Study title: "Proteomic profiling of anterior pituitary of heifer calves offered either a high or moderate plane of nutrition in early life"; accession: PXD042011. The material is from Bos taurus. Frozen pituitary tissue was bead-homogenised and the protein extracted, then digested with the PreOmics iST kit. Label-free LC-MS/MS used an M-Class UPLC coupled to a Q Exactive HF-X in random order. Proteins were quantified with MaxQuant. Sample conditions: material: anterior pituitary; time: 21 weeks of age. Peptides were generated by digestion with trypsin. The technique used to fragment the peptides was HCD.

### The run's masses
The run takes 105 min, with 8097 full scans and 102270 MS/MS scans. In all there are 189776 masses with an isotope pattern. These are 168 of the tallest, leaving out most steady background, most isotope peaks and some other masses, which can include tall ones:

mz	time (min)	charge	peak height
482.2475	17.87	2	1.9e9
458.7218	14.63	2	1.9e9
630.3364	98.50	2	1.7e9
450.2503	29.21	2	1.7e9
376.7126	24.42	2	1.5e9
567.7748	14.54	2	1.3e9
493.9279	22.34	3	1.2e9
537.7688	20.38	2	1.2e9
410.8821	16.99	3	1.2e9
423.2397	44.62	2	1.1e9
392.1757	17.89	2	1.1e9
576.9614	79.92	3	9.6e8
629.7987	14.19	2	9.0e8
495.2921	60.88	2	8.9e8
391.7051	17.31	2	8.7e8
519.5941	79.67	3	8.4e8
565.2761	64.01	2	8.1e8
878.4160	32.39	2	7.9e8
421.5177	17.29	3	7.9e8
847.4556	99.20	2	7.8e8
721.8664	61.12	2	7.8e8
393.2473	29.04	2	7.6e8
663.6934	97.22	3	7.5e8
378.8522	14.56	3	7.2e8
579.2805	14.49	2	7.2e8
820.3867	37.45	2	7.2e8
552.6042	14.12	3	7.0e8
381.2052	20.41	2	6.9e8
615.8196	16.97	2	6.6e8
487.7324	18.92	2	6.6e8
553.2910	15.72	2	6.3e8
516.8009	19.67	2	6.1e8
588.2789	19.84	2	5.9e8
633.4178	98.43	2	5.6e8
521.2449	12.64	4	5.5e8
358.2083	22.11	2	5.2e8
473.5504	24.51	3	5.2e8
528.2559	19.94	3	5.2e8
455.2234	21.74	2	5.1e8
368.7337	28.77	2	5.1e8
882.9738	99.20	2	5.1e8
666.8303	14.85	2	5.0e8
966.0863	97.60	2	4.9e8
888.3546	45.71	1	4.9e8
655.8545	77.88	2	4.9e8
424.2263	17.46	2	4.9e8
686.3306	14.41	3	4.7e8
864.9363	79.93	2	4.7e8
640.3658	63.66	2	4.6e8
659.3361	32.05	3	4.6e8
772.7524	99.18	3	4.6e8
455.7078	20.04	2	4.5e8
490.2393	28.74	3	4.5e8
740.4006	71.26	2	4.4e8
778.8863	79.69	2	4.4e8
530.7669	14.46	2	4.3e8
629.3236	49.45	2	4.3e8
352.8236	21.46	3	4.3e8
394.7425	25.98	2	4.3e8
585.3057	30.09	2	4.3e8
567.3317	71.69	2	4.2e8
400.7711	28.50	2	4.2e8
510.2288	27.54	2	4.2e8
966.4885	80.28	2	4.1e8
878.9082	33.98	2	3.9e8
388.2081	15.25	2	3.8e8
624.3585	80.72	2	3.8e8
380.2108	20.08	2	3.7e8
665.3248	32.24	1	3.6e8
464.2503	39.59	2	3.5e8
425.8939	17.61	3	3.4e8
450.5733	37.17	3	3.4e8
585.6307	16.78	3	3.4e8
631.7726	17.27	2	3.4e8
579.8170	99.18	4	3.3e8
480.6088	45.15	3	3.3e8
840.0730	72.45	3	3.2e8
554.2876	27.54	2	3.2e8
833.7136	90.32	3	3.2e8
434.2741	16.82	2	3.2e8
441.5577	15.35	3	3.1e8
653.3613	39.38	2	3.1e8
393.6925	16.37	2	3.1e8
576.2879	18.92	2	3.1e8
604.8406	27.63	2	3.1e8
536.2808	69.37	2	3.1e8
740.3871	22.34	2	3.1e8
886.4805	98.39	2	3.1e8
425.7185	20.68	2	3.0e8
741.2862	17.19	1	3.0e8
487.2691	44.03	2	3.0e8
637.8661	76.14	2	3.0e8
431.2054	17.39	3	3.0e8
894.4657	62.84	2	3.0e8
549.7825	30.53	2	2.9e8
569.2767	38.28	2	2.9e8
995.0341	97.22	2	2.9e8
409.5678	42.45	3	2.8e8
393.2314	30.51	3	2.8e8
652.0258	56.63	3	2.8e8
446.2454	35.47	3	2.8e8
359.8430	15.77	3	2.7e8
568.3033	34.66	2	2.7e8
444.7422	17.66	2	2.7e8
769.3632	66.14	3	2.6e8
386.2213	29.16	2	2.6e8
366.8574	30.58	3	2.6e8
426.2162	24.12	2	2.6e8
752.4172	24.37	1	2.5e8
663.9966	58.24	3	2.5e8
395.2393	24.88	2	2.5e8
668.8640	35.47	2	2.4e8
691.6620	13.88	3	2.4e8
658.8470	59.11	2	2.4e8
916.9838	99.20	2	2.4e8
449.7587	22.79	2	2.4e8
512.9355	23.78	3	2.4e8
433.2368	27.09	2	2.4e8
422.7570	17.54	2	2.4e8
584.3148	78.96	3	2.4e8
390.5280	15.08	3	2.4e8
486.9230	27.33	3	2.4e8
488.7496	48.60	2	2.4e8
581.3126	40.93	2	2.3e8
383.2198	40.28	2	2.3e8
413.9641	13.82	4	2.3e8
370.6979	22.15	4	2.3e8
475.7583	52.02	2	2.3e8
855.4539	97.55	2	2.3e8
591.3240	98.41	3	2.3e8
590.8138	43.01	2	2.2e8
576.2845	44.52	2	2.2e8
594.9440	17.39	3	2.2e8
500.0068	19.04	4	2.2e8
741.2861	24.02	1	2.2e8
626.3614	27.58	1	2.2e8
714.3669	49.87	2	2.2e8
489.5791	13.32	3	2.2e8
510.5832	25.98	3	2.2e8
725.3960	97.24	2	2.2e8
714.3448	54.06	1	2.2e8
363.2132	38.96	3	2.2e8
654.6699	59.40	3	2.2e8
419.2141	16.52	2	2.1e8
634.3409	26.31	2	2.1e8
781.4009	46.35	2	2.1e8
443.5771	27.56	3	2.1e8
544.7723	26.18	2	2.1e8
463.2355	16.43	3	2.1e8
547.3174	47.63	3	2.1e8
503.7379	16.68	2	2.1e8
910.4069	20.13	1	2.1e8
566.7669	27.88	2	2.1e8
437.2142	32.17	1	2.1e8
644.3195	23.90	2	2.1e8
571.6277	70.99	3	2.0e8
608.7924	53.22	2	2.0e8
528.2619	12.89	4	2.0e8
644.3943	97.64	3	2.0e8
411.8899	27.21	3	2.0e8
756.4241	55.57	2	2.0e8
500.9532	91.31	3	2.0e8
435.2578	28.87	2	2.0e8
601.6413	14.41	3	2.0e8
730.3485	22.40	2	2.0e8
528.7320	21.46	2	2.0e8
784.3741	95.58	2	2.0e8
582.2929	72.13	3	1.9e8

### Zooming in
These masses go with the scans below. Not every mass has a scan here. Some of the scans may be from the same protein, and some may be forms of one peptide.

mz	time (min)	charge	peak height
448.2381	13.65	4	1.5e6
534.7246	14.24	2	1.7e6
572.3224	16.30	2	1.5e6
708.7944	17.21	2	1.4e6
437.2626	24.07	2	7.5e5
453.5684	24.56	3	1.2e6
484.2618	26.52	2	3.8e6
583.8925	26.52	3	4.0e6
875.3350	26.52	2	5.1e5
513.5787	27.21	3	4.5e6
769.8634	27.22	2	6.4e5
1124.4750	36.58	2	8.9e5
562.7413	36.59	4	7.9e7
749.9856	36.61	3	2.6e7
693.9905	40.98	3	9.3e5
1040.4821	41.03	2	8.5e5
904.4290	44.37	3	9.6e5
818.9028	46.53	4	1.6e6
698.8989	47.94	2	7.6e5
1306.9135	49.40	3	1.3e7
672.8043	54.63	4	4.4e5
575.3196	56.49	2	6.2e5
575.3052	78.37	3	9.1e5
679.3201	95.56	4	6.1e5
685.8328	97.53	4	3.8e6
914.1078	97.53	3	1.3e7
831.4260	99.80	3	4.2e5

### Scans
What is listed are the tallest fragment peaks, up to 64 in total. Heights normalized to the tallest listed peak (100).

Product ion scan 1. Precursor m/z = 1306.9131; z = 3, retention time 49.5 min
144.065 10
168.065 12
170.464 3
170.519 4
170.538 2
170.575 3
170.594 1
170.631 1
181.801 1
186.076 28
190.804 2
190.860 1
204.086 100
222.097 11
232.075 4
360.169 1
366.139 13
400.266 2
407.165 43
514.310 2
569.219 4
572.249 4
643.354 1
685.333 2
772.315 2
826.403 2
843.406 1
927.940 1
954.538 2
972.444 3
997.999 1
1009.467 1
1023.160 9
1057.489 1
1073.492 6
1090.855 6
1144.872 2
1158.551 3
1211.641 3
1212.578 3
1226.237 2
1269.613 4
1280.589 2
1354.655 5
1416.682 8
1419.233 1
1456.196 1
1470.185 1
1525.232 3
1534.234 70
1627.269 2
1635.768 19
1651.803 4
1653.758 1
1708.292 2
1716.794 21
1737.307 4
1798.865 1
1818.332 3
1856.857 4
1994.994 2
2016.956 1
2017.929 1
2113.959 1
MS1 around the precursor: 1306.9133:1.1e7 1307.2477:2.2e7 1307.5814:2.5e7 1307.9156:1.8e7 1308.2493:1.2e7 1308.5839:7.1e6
Top candidate: not identified

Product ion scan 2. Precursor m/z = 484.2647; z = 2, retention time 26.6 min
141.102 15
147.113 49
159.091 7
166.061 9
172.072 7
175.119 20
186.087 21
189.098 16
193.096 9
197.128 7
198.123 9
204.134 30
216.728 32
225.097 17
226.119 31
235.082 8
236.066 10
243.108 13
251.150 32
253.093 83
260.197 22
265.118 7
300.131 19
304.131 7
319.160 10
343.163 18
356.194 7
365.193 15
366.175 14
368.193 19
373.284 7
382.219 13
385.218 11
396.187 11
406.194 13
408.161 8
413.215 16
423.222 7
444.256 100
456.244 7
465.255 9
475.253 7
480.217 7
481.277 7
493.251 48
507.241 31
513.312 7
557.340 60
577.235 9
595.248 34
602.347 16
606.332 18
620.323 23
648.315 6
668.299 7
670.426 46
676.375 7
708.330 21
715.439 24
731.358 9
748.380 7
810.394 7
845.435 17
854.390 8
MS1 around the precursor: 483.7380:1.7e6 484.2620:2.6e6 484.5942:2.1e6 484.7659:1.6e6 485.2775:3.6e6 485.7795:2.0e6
Top candidate: DHINDIIK
Confidence in the match: 0.99
Protein: Ras GTPase-activating-like protein IQGAP1 (IQGAP1, A0A3Q1MIB0)
Fragment assignments:
- 147.11: y1+
- 225.10: a2+
- 235.08: b2-H2O+
- 253.09: b2+
- 260.20: y2+
- 343.16: int IND
- 365.19: int HIN
- 366.18: b3+
- 373.28: y3+
- 456.24: int INDI
- 475.25: parent-H2O++
- 480.22: b4+
- 577.24: b5-H2O+
- 595.25: b5+
- 602.35: y5+
- 708.33: b6+
- 715.44: y6+

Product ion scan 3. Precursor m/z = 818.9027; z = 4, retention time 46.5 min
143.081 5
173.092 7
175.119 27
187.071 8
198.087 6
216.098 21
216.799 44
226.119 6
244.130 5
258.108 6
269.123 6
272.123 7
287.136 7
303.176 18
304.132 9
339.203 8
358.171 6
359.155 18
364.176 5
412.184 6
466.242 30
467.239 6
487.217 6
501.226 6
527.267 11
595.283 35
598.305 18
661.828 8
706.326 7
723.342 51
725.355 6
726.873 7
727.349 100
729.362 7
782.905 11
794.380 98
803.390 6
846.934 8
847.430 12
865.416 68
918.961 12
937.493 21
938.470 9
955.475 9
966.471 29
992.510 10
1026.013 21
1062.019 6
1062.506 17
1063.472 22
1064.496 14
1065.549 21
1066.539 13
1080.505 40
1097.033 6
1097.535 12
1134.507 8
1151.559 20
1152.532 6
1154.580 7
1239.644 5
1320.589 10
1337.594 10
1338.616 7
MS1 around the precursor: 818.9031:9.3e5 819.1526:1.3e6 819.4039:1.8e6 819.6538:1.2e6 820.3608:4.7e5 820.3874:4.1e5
Top candidate: RQGGQAEPLQKEELQSGVDAANTAAQEYQR
Confidence in the match: 0.99
Protein: Ras GTPase-activating-like protein IQGAP1 (IQGAP1, A0A3Q1MIB0)
Fragment assignments:
- 143.08: int AA
- 173.09: int TA
- 175.12: y1+
- 187.07: int DA
- 198.09: int QS-H2O
- 216.10: int QS
- 226.12: int SGV-H2O
- 244.13: int SGV
- 258.11: int QE
- 269.12: int ANT-H2O
- 272.12: int GVD
- 287.14: int ANT
- 303.18: y2+
- 339.20: int PLQ
- 358.17: int AANT
- 359.16: int SGVD
- 364.18: b7++
- 466.24: y3+
- 527.27: b5+
- 595.28: y4+
- 598.31: b6+
- 706.33: y5-NH3+
- 723.34: y5+
- 727.35: b7+
- 782.91: b14++
- 794.38: y6+
- 803.39: b23+++
- 846.93: b15++
- 847.43: b15++ 13C
- 865.42: y7+
- 918.96: b17++
- 937.49: b9+
- 966.47: y8+
- 1026.01: b19++
- 1062.51: y9-H2O+
- 1063.47: y9-NH3+
- 1065.55: b10+
- 1080.51: y9+
- 1097.03: b21++
- 1097.54: b21++ 13C
- 1134.51: y10-NH3+
- 1151.56: y10+
- 1320.59: y12-NH3+
- 1337.59: y12+

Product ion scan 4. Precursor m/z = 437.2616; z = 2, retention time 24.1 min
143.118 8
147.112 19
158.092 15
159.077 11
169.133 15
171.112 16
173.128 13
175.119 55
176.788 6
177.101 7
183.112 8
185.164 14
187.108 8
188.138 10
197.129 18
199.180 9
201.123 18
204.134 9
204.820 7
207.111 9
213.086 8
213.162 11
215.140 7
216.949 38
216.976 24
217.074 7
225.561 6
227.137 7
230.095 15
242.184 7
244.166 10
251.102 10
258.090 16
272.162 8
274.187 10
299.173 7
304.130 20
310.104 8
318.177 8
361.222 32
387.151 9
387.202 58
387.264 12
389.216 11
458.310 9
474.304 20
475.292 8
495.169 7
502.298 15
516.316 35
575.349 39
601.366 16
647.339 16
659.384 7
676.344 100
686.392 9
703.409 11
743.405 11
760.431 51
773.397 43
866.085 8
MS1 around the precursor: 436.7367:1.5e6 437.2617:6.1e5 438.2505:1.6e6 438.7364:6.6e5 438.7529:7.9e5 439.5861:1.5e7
Top candidate: LGQTLSVR
Confidence in the match: 0.99
Protein: GH3 domain containing (GHDC, F1MRP0)
Fragment assignments:
- 143.12: a2+
- 158.09: y1-NH3+
- 171.11: b2+
- 175.12: y1+
- 274.19: y2+
- 299.17: b3+
- 361.22: y3+
- 474.30: y4+
- 575.35: y5+
- 686.39: y6-NH3+
- 703.41: y6+
- 743.41: y7-NH3+
- 760.43: y7+

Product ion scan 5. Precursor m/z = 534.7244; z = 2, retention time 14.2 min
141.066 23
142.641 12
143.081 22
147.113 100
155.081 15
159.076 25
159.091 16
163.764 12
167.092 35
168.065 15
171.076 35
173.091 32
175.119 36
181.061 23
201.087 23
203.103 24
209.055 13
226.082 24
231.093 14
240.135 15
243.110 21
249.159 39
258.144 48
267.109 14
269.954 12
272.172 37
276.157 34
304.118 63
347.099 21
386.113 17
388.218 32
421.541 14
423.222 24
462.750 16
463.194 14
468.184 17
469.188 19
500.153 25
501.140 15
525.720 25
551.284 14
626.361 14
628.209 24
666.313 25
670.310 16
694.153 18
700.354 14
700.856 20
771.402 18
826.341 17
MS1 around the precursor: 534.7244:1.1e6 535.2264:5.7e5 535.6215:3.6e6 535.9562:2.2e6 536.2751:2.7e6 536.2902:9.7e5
Top candidate: QNC(+57.02)DQFEK
Confidence in the match: 0.99
Protein: Albumin (ALB, P02769)
Fragment assignments:
- 147.11: y1+
- 226.08: b2-NH3+
- 243.11: b2+
- 258.14: y2-H2O+
- 276.16: y2+
- 386.11: b3-NH3+
- 423.22: y3+
- 500.15: b4-H2O+
- 501.14: b4-NH3+
- 525.72: parent-H2O++
- 551.28: y4+
- 666.31: y5+
- 826.34: y6+

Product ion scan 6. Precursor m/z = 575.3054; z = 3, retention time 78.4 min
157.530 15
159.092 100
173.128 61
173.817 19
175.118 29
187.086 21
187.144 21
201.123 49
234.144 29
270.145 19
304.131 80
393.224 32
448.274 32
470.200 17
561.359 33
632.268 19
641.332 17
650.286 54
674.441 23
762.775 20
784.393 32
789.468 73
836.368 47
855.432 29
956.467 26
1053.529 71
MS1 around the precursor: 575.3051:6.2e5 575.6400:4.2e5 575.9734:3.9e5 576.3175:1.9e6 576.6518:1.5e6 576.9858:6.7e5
Top candidate: ERNYSWVDIITISK
Confidence in the match: 0.99
Protein: Acireductone dioxygenase (ADI1, Q3ZBL1)
Fragment assignments:
- 159.09: imm. W
- 173.13: int IS-CO
- 201.12: int IS
- 234.14: y2+
- 448.27: y4+
- 561.36: y5+
- 650.29: b5+
- 674.44: y6+
- 789.47: y7+
- 836.37: b6+

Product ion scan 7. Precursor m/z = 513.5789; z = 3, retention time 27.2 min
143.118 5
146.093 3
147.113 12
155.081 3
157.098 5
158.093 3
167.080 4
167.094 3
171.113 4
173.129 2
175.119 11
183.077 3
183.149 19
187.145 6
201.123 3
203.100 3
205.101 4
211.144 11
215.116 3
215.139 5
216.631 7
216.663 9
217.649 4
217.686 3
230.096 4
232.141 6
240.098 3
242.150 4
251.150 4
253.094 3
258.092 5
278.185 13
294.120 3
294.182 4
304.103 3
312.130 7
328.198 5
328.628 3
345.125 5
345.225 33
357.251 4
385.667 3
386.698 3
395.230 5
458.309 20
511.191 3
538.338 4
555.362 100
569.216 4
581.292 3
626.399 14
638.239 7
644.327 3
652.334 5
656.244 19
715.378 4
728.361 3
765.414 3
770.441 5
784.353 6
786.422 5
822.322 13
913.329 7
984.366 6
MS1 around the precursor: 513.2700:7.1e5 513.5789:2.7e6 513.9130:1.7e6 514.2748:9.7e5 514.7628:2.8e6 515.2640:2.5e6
Top candidate: SSHPC(+57.02)SPC(+57.02)APIIGR
Confidence in the match: 0.99
Protein: Tetraspanin-13 (TSPAN13, Q3ZBV0)
Fragment assignments:
- 143.12: int IG-CO
- 158.09: y1-NH3+
- 171.11: int IG
- 175.12: y1+
- 183.15: int PI-CO
- 211.14: int PI
- 215.12: y2-NH3+
- 230.10: int PC(+57.02)-CO
- 232.14: y2+
- 258.09: int PC(+57.02)
- 278.19: y5++
- 294.12: b3-H2O+
- 312.13: b3+
- 328.20: y3-NH3+
- 328.63: b6++
- 345.13: int PC(+57.02)S
- 345.23: y3+
- 458.31: y4+
- 538.34: y5-NH3+
- 555.36: y5+
- 569.22: b5+
- 626.40: y6+
- 638.24: b6-H2O+
- 656.24: b6+
- 786.42: y7+
- 913.33: b8+
- 984.37: b9+

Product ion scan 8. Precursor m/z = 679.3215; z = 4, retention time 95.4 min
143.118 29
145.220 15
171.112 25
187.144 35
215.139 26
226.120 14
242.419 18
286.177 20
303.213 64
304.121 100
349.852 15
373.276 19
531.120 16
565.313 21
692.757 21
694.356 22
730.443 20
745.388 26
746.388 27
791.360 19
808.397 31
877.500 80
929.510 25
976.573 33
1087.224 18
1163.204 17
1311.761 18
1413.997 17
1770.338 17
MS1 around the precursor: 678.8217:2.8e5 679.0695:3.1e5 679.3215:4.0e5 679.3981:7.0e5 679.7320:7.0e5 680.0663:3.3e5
Top candidate: none found

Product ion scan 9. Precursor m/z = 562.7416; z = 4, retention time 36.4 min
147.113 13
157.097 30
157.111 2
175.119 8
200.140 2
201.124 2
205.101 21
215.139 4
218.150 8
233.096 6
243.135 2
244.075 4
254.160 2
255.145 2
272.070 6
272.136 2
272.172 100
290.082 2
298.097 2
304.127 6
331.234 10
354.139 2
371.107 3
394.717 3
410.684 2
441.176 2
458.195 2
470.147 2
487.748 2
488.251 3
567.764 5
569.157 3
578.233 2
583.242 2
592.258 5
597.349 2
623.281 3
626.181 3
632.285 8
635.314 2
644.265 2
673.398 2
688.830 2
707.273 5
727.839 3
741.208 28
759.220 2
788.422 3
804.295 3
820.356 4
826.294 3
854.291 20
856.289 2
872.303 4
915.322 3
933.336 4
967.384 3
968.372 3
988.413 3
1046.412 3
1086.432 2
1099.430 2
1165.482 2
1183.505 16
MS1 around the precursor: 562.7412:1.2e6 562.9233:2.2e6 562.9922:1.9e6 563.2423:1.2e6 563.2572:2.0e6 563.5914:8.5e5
Top candidate: EC(+57.02)C(+57.02)HGDLLEC(+57.02)ADDRADLAK
Confidence in the match: 0.99
Protein: Albumin (ALB, P02769)
Fragment assignments:
- 147.11: y1+
- 200.14: y2-H2O+
- 201.12: y2-NH3+
- 218.15: y2+
- 272.07: b2-H2O+
- 290.08: b2+
- 331.23: y3+
- 371.11: b6-H2O++
- 394.72: y7++
- 470.15: int C(+57.02)HGD
- 487.75: y9++
- 488.25: y9++ 13C
- 567.76: y10++
- 569.16: b4-H2O+
- 623.28: y11-H2O++
- 626.18: b5-H2O+
- 632.29: y11++
- 673.40: y6+
- 688.83: y12++
- 741.21: b6-H2O+
- 759.22: b6+
- 788.42: y7+
- 854.29: b7-H2O+
- 872.30: b7+
- 967.38: b8-H2O+

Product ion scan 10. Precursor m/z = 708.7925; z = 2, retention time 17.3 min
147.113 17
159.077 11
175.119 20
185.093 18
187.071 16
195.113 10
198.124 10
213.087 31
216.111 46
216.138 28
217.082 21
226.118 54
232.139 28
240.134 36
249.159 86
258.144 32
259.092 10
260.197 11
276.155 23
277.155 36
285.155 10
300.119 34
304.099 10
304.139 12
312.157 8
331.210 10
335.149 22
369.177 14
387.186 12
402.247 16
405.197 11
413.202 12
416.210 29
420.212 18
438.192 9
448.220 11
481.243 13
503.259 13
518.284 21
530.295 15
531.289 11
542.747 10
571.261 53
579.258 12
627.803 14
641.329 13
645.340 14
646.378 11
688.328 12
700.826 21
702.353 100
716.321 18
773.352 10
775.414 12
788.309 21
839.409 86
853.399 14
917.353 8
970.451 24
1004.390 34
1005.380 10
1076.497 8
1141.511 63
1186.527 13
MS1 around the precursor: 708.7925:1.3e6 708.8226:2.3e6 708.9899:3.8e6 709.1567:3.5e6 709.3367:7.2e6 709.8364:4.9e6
Top candidate: (+42.01)-AADISESGGHDC(+57.02)R
Confidence in the match: 0.90
Protein: Density-regulated protein (DENR, Q2HJ47)
Fragment assignments:
- 175.12: y1+
- 185.09: b2+
- 300.12: b3+
- 335.15: y2+
- 413.20: b4+
- 788.31: y7+
- 917.35: y8+
- 1004.39: y9+

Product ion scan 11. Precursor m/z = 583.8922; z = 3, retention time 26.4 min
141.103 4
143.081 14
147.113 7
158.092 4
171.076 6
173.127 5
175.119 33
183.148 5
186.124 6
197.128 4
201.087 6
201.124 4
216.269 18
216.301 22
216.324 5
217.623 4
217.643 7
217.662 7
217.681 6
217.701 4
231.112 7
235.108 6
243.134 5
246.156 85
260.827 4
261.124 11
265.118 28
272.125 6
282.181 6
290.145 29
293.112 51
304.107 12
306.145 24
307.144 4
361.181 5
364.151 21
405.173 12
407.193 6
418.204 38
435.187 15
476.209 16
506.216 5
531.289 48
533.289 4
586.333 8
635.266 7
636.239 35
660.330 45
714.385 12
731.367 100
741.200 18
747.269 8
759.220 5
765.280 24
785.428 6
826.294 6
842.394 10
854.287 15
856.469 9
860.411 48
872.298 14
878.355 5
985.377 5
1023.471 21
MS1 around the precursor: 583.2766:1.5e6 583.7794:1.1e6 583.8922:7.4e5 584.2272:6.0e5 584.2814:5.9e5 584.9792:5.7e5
Relative to scan 9, the neutral mass is about 498.28 Da lighter. Recurring here: that scan's b6+ and b7+. Moved by the same mass: scan 9's y6+ to 175.12 (y1+ here), y7+ to 290.15 (y2+ here).
Top candidate: EC(+57.02)C(+57.02)HGDLLEC(+57.02)ADDR
Confidence in the match: 0.99
Protein: Albumin (ALB, P02769)
Fragment assignments:
- 158.09: y1-NH3+
- 175.12: y1+
- 290.15: y2+
- 405.17: y3+
- 476.21: y4+
- 636.24: y5+
- 741.20: b6-H2O+
- 747.27: y6-H2O+
- 759.22: b6+
- 765.28: y6+
- 854.29: b7-H2O+
- 872.30: b7+
- 878.36: y7+
- 985.38: b8+
Likely co-fragmented peptide: AAYEAELGDAR, 2+, precursor 583.28. Ions: b2+ 143.08, y2+ 246.16, b3+ 306.15, y3+ 361.18, y4+ 418.20, b4+ 435.19, y5+ 531.29, b6+ 635.27, y6+ 660.33, y7+ 731.37, y8+ 860.41, y9+ 1023.47

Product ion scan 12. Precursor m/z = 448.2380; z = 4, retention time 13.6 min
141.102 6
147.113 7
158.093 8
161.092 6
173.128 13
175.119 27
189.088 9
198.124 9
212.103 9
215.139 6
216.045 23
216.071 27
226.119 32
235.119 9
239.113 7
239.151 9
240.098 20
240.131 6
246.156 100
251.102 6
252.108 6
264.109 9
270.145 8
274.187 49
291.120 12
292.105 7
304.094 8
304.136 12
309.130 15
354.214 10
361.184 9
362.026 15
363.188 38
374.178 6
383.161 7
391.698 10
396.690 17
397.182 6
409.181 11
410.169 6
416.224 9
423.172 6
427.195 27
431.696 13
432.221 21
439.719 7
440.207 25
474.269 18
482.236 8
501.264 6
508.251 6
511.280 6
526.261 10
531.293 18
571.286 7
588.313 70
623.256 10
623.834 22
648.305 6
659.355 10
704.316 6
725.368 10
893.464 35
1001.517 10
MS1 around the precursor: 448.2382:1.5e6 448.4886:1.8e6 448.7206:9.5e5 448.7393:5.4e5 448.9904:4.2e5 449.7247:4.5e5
Top candidate: QQSTVPQKPHQVADAR
Confidence in the match: 0.99
Protein: Polymerase delta-interacting protein 3 (POLDIP3, A7YW33)
Fragment assignments:
- 158.09: y1-NH3+
- 175.12: y1+
- 239.11: b2-H2O+
- 240.10: b2-NH3+
- 246.16: y2+
- 354.21: int PQK
- 361.18: y3+
- 416.22: y11+++
- 427.20: b4-H2O+
- 432.22: y4+
- 511.28: y9++
- 526.26: b5-H2O+
- 531.29: y5+
- 623.83: y11++
- 659.36: y6+
- 893.46: y8+

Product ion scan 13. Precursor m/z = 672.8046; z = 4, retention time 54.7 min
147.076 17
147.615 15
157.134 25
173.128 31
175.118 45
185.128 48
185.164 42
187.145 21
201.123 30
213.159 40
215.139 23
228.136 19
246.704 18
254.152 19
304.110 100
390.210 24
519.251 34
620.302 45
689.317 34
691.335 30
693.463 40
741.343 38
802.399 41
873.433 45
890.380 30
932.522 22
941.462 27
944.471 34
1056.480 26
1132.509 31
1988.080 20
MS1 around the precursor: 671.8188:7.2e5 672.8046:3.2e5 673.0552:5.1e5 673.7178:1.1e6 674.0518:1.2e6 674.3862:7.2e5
Top candidate: LADFQTHC(+57.02)HPMDILGTC(+57.02)ATEQSR
Confidence in the match: 0.90
Protein: GDNF family receptor alpha-3 (GFRA3, A0AAF6DMG7)
Fragment assignments:
- 157.13: a2+
- 175.12: y1+
- 185.13: b2+
- 390.21: y3+
- 519.25: y4+
- 620.30: y5+
- 691.34: y6+
- 741.34: y13++

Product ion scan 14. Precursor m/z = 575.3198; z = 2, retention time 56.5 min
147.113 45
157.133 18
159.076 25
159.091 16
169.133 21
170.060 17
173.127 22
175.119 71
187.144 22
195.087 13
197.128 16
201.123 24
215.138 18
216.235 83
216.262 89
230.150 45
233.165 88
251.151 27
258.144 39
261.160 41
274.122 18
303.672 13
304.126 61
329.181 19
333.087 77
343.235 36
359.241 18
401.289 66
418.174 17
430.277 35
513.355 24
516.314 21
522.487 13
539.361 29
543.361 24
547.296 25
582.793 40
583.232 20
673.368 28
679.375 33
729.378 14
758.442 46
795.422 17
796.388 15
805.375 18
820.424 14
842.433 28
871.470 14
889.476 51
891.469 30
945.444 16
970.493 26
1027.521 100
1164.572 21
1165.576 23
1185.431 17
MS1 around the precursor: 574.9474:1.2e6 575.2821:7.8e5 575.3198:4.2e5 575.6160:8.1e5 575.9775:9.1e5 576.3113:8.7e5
Top candidate: FLMSGVTAPVK
Confidence in the match: 0.70
Close rivals: something unlisted, probability 0.30
Protein: Non-lysosomal glucosylceramidase (GBA2, F1MND2), if the peptide is right
Fragment assignments:
- 147.11: y1+
- 233.17: a2+
- 261.16: b2+
- 343.24: y3+
- 758.44: y8+
- 871.47: y9-H2O+
- 889.48: y9+

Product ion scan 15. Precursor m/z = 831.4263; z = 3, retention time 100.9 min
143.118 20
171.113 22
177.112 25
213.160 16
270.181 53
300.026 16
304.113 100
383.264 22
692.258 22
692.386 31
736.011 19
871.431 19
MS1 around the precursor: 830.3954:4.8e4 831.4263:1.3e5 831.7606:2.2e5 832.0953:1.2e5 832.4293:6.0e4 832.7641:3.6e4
Top candidate: GLVLIAFSQYLQQC(+57.02)PFDEHVK
Confidence in the match: 0.60
Close rivals: something unlisted, probability 0.40
Protein: Albumin (ALB, P02769), if the peptide is right
Fragment assignments:
- 143.12: a2+
- 171.11: b2+
- 270.18: b3+
- 383.26: b4+
- 871.43: y7+

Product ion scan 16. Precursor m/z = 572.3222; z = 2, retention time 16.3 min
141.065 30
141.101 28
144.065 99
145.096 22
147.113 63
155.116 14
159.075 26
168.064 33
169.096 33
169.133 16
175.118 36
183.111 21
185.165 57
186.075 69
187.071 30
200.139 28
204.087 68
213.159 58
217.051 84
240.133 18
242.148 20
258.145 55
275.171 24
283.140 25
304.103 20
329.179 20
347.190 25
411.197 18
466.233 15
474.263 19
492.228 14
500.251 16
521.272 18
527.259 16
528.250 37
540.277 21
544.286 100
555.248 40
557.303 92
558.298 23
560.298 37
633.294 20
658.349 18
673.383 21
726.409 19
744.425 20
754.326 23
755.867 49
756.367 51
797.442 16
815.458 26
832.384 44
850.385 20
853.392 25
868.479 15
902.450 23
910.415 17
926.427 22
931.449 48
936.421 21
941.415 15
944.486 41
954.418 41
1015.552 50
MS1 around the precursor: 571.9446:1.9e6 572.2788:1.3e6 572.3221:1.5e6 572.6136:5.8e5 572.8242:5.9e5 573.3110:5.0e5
Top candidate: KAEAALAAAAEK
Confidence in the match: 0.99
Protein: Selenoprotein H (SELENOH, A0AAA9TXF1)
Fragment assignments:
- 147.11: y1+
- 183.11: b2-NH3+
- 200.14: b2+
- 258.15: y2-H2O+
- 329.18: b3+
- 347.19: y3+
- 560.30: y6+
- 673.38: y7+
- 726.41: b8+
- 744.43: y8+
- 797.44: b9+
- 815.46: y9+
- 868.48: b10+
- 944.49: y10+
- 1015.55: y11+

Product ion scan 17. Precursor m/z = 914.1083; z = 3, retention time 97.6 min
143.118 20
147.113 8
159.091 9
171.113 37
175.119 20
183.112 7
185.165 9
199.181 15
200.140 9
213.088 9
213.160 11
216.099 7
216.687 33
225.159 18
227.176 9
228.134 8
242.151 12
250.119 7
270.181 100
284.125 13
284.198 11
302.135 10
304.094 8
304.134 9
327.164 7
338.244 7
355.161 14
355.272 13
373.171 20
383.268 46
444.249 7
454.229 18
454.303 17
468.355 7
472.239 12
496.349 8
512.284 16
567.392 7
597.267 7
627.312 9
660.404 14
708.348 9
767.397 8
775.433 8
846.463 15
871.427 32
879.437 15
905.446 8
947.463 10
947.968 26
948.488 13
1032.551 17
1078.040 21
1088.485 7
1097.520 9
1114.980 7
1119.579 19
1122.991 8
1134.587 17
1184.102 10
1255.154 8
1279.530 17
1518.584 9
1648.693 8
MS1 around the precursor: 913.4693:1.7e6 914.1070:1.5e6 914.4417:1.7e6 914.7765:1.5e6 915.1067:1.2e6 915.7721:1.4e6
Top candidate: GLVLIAFSQYLQQC(+305.07)PFDEHVK
Confidence in the match: 0.90
Protein: Albumin (ALB, P02769)
Fragment assignments:
- 143.12: a2+
- 147.11: y1+
- 171.11: b2+
- 270.18: b3+
- 355.27: a4+
- 383.27: b4+
- 468.36: a5+
- 496.35: b5+
- 512.28: y4+
- 567.39: b6+
- 627.31: y5+
- 871.43: y7+
- 1122.99: y16++
- 1279.53: y8+
- 1518.58: y10-NH3+
- 1648.69: y11+

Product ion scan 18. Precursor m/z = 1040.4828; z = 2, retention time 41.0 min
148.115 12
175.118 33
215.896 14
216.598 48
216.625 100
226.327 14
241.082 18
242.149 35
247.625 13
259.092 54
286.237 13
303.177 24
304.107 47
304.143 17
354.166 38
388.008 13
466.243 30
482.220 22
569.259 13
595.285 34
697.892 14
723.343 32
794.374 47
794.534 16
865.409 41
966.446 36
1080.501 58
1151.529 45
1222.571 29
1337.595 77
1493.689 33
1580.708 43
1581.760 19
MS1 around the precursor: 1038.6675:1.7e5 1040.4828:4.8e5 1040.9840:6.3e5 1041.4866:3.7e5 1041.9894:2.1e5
Against scan 3, this peptide measures about 1192.63 Da lighter. The peaks in common include that scan's y2+, y3+, y4+, y5+, y6+, y7+, y9+ and y12+.
Top candidate: EELQSGVDAANTAAQEYQR
Confidence in the match: 0.99
Protein: Ras GTPase-activating-like protein IQGAP1 (IQGAP1, A0A3Q1MIB0)
Fragment assignments:
- 175.12: y1+
- 241.08: b2-H2O+
- 242.15: int LQ
- 259.09: b2+
- 303.18: y2+
- 354.17: b3-H2O+
- 466.24: y3+
- 482.22: b4-H2O+
- 569.26: b5-H2O+
- 595.29: y4+
- 723.34: y5+
- 794.37: y6+
- 865.41: y7+
- 966.45: y8+
- 1080.50: y9+
- 1151.53: y10+
- 1222.57: y11+
- 1337.60: y12+
- 1493.69: y14+
- 1580.71: y15+

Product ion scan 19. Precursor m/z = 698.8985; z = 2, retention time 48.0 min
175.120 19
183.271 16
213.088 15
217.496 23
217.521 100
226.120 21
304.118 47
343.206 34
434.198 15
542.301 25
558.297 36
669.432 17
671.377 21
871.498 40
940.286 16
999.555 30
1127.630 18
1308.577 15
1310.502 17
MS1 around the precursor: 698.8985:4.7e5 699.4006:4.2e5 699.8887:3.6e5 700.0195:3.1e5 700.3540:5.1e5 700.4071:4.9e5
Top candidate: VGIQQSLLSQPAR
Confidence in the match: 0.99
Protein: Polymerase delta-interacting protein 3 (POLDIP3, A7YW33)
Fragment assignments:
- 175.12: y1+
- 343.21: y3+
- 558.30: y5+
- 671.38: y6+
- 871.50: y8+
- 999.56: y9+
- 1127.63: y10+

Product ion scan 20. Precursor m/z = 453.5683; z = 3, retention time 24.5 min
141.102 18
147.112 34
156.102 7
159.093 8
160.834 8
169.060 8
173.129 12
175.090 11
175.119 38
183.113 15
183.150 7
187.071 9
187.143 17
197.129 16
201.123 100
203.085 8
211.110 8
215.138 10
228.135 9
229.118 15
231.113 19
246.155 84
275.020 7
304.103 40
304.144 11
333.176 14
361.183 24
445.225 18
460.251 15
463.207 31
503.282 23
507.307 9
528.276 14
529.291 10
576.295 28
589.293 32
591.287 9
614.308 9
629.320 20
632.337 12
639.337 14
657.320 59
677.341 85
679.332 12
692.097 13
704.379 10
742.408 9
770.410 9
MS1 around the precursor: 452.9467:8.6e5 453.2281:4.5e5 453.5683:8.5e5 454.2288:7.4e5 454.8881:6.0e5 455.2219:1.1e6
Top candidate: IREEEIEVDAR
Confidence in the match: 0.99
Protein: Nucleolar and coiled-body phosphoprotein 1 (NOLC1, A0A3Q1MIW9)
Fragment assignments:
- 175.12: y1+
- 246.16: y2+
- 361.18: y3+
- 460.25: y4+
- 528.28: b4+
- 589.29: y5+
- 629.32: a5+
- 657.32: b5+
- 742.41: a6+
- 770.41: b6+

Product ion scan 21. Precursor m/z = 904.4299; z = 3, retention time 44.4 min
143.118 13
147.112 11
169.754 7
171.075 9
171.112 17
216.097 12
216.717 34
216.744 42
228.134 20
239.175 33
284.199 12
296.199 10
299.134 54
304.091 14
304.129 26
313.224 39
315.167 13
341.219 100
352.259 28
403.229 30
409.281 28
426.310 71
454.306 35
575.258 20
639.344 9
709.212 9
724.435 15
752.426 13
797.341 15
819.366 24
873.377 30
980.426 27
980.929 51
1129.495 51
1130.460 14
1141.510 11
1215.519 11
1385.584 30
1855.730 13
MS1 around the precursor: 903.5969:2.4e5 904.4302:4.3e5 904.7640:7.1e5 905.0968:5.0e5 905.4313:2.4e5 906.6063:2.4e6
Top candidate: GLLGLP(+15.99)GQP(+15.99)GPP(+15.99)GHP(+15.99)GP(+15.99)PGEPGM(+15.99)DGAAGK
Confidence in the match: 0.15
Close rivals: GLLGLP(+15.99)GQP(+15.99)GP(+15.99)PGHP(+15.99)GPP(+15.99)GEPGM(+15.99)DGAAGK, probability 0.15; GLLGLP(+15.99)GQP(+15.99)GP(+15.99)PGHP(+15.99)GP(+15.99)PGEP(+15.99)GMDGAAGK, probability 0.10; something unlisted, probability 0.60
The doubt is over which residue is modified.
Protein: Collagen alpha-1(XVI) chain (COL16A1, A0AAA9TRJ7), if the peptide is right
Fragment assignments (best match):
- 143.12: a2+
- 147.11: y1+
- 171.11: b2+
- 284.20: b3+
- 299.13: int P(+15.99)GQ
- 313.22: a4+
- 341.22: b4+
- 403.23: y5+
- 426.31: a5+
- 454.31: b5+
- 575.26: int P(+15.99)GPP(+15.99)GH
- 724.44: a8+
- 752.43: b8+
- 819.37: y9+
- 980.43: y21++
- 980.93: y21++ 13C
- 1129.50: y24++
- 1215.52: y13+
- 1385.58: y15+

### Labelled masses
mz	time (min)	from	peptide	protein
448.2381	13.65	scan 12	QQSTVPQKPHQVADAR	POLDIP3
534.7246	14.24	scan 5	QNC(+57.02)DQFEK	ALB
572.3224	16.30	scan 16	KAEAALAAAAEK	SELENOH
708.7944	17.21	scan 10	(+42.01)-AADISESGGHDC(+57.02)R	DENR
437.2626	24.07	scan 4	LGQTLSVR	GHDC
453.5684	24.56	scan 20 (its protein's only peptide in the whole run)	IREEEIEVDAR	NOLC1 (rests on one peptide)
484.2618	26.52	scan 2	DHINDIIK	IQGAP1
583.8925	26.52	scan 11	EC(+57.02)C(+57.02)HGDLLEC(+57.02)ADDR	ALB
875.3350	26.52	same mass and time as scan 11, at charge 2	EC(+57.02)C(+57.02)HGDLLEC(+57.02)ADDR	ALB
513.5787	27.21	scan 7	SSHPC(+57.02)SPC(+57.02)APIIGR	TSPAN13
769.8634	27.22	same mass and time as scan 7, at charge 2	SSHPC(+57.02)SPC(+57.02)APIIGR	TSPAN13
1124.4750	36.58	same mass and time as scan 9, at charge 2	EC(+57.02)C(+57.02)HGDLLEC(+57.02)ADDRADLAK	ALB
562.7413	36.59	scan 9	EC(+57.02)C(+57.02)HGDLLEC(+57.02)ADDRADLAK	ALB
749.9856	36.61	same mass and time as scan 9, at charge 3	EC(+57.02)C(+57.02)HGDLLEC(+57.02)ADDRADLAK	ALB
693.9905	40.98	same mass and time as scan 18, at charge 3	EELQSGVDAANTAAQEYQR	IQGAP1
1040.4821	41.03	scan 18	EELQSGVDAANTAAQEYQR	IQGAP1
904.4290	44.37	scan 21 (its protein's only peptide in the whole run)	GLLGLP(+15.99)GQP(+15.99)GPP(+15.99)GHP(+15.99)GP(+15.99)PGEPGM(+15.99)DGAAGK (only a guess)	COL16A1, if the peptide is right (rests on one peptide)
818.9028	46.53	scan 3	RQGGQAEPLQKEELQSGVDAANTAAQEYQR	IQGAP1
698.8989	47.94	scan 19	VGIQQSLLSQPAR	POLDIP3
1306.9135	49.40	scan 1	no label	-
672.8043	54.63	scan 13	LADFQTHC(+57.02)HPMDILGTC(+57.02)ATEQSR	GFRA3
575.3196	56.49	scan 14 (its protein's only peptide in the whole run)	FLMSGVTAPVK (uncertain)	GBA2, if the peptide is right (rests on one peptide)
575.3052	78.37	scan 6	ERNYSWVDIITISK	ADI1
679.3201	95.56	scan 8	no label	-
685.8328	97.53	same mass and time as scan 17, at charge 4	GLVLIAFSQYLQQC(+305.07)PFDEHVK	ALB
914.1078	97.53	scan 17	GLVLIAFSQYLQQC(+305.07)PFDEHVK	ALB
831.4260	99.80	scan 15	GLVLIAFSQYLQQC(+57.02)PFDEHVK (uncertain)	ALB, if the peptide is right

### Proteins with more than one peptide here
- Scans 2, 3 and 18: 3 peptides of Ras GTPase-activating-like protein IQGAP1 (IQGAP1, A0A3Q1MIB0). These scans cover residues 358-387 and 834-841 of its 1657 residues.
- Scans 5, 9, 11 and 17: 4 peptides of Albumin (ALB, P02769). These scans cover residues 45-65, 267-285 and 413-420 of its 607 residues. Scan 15 may belong here too.
- Scans 12 and 19: 2 peptides of Polymerase delta-interacting protein 3 (POLDIP3, A7YW33). These scans cover residues 34-46 and 103-118 of its 421 residues.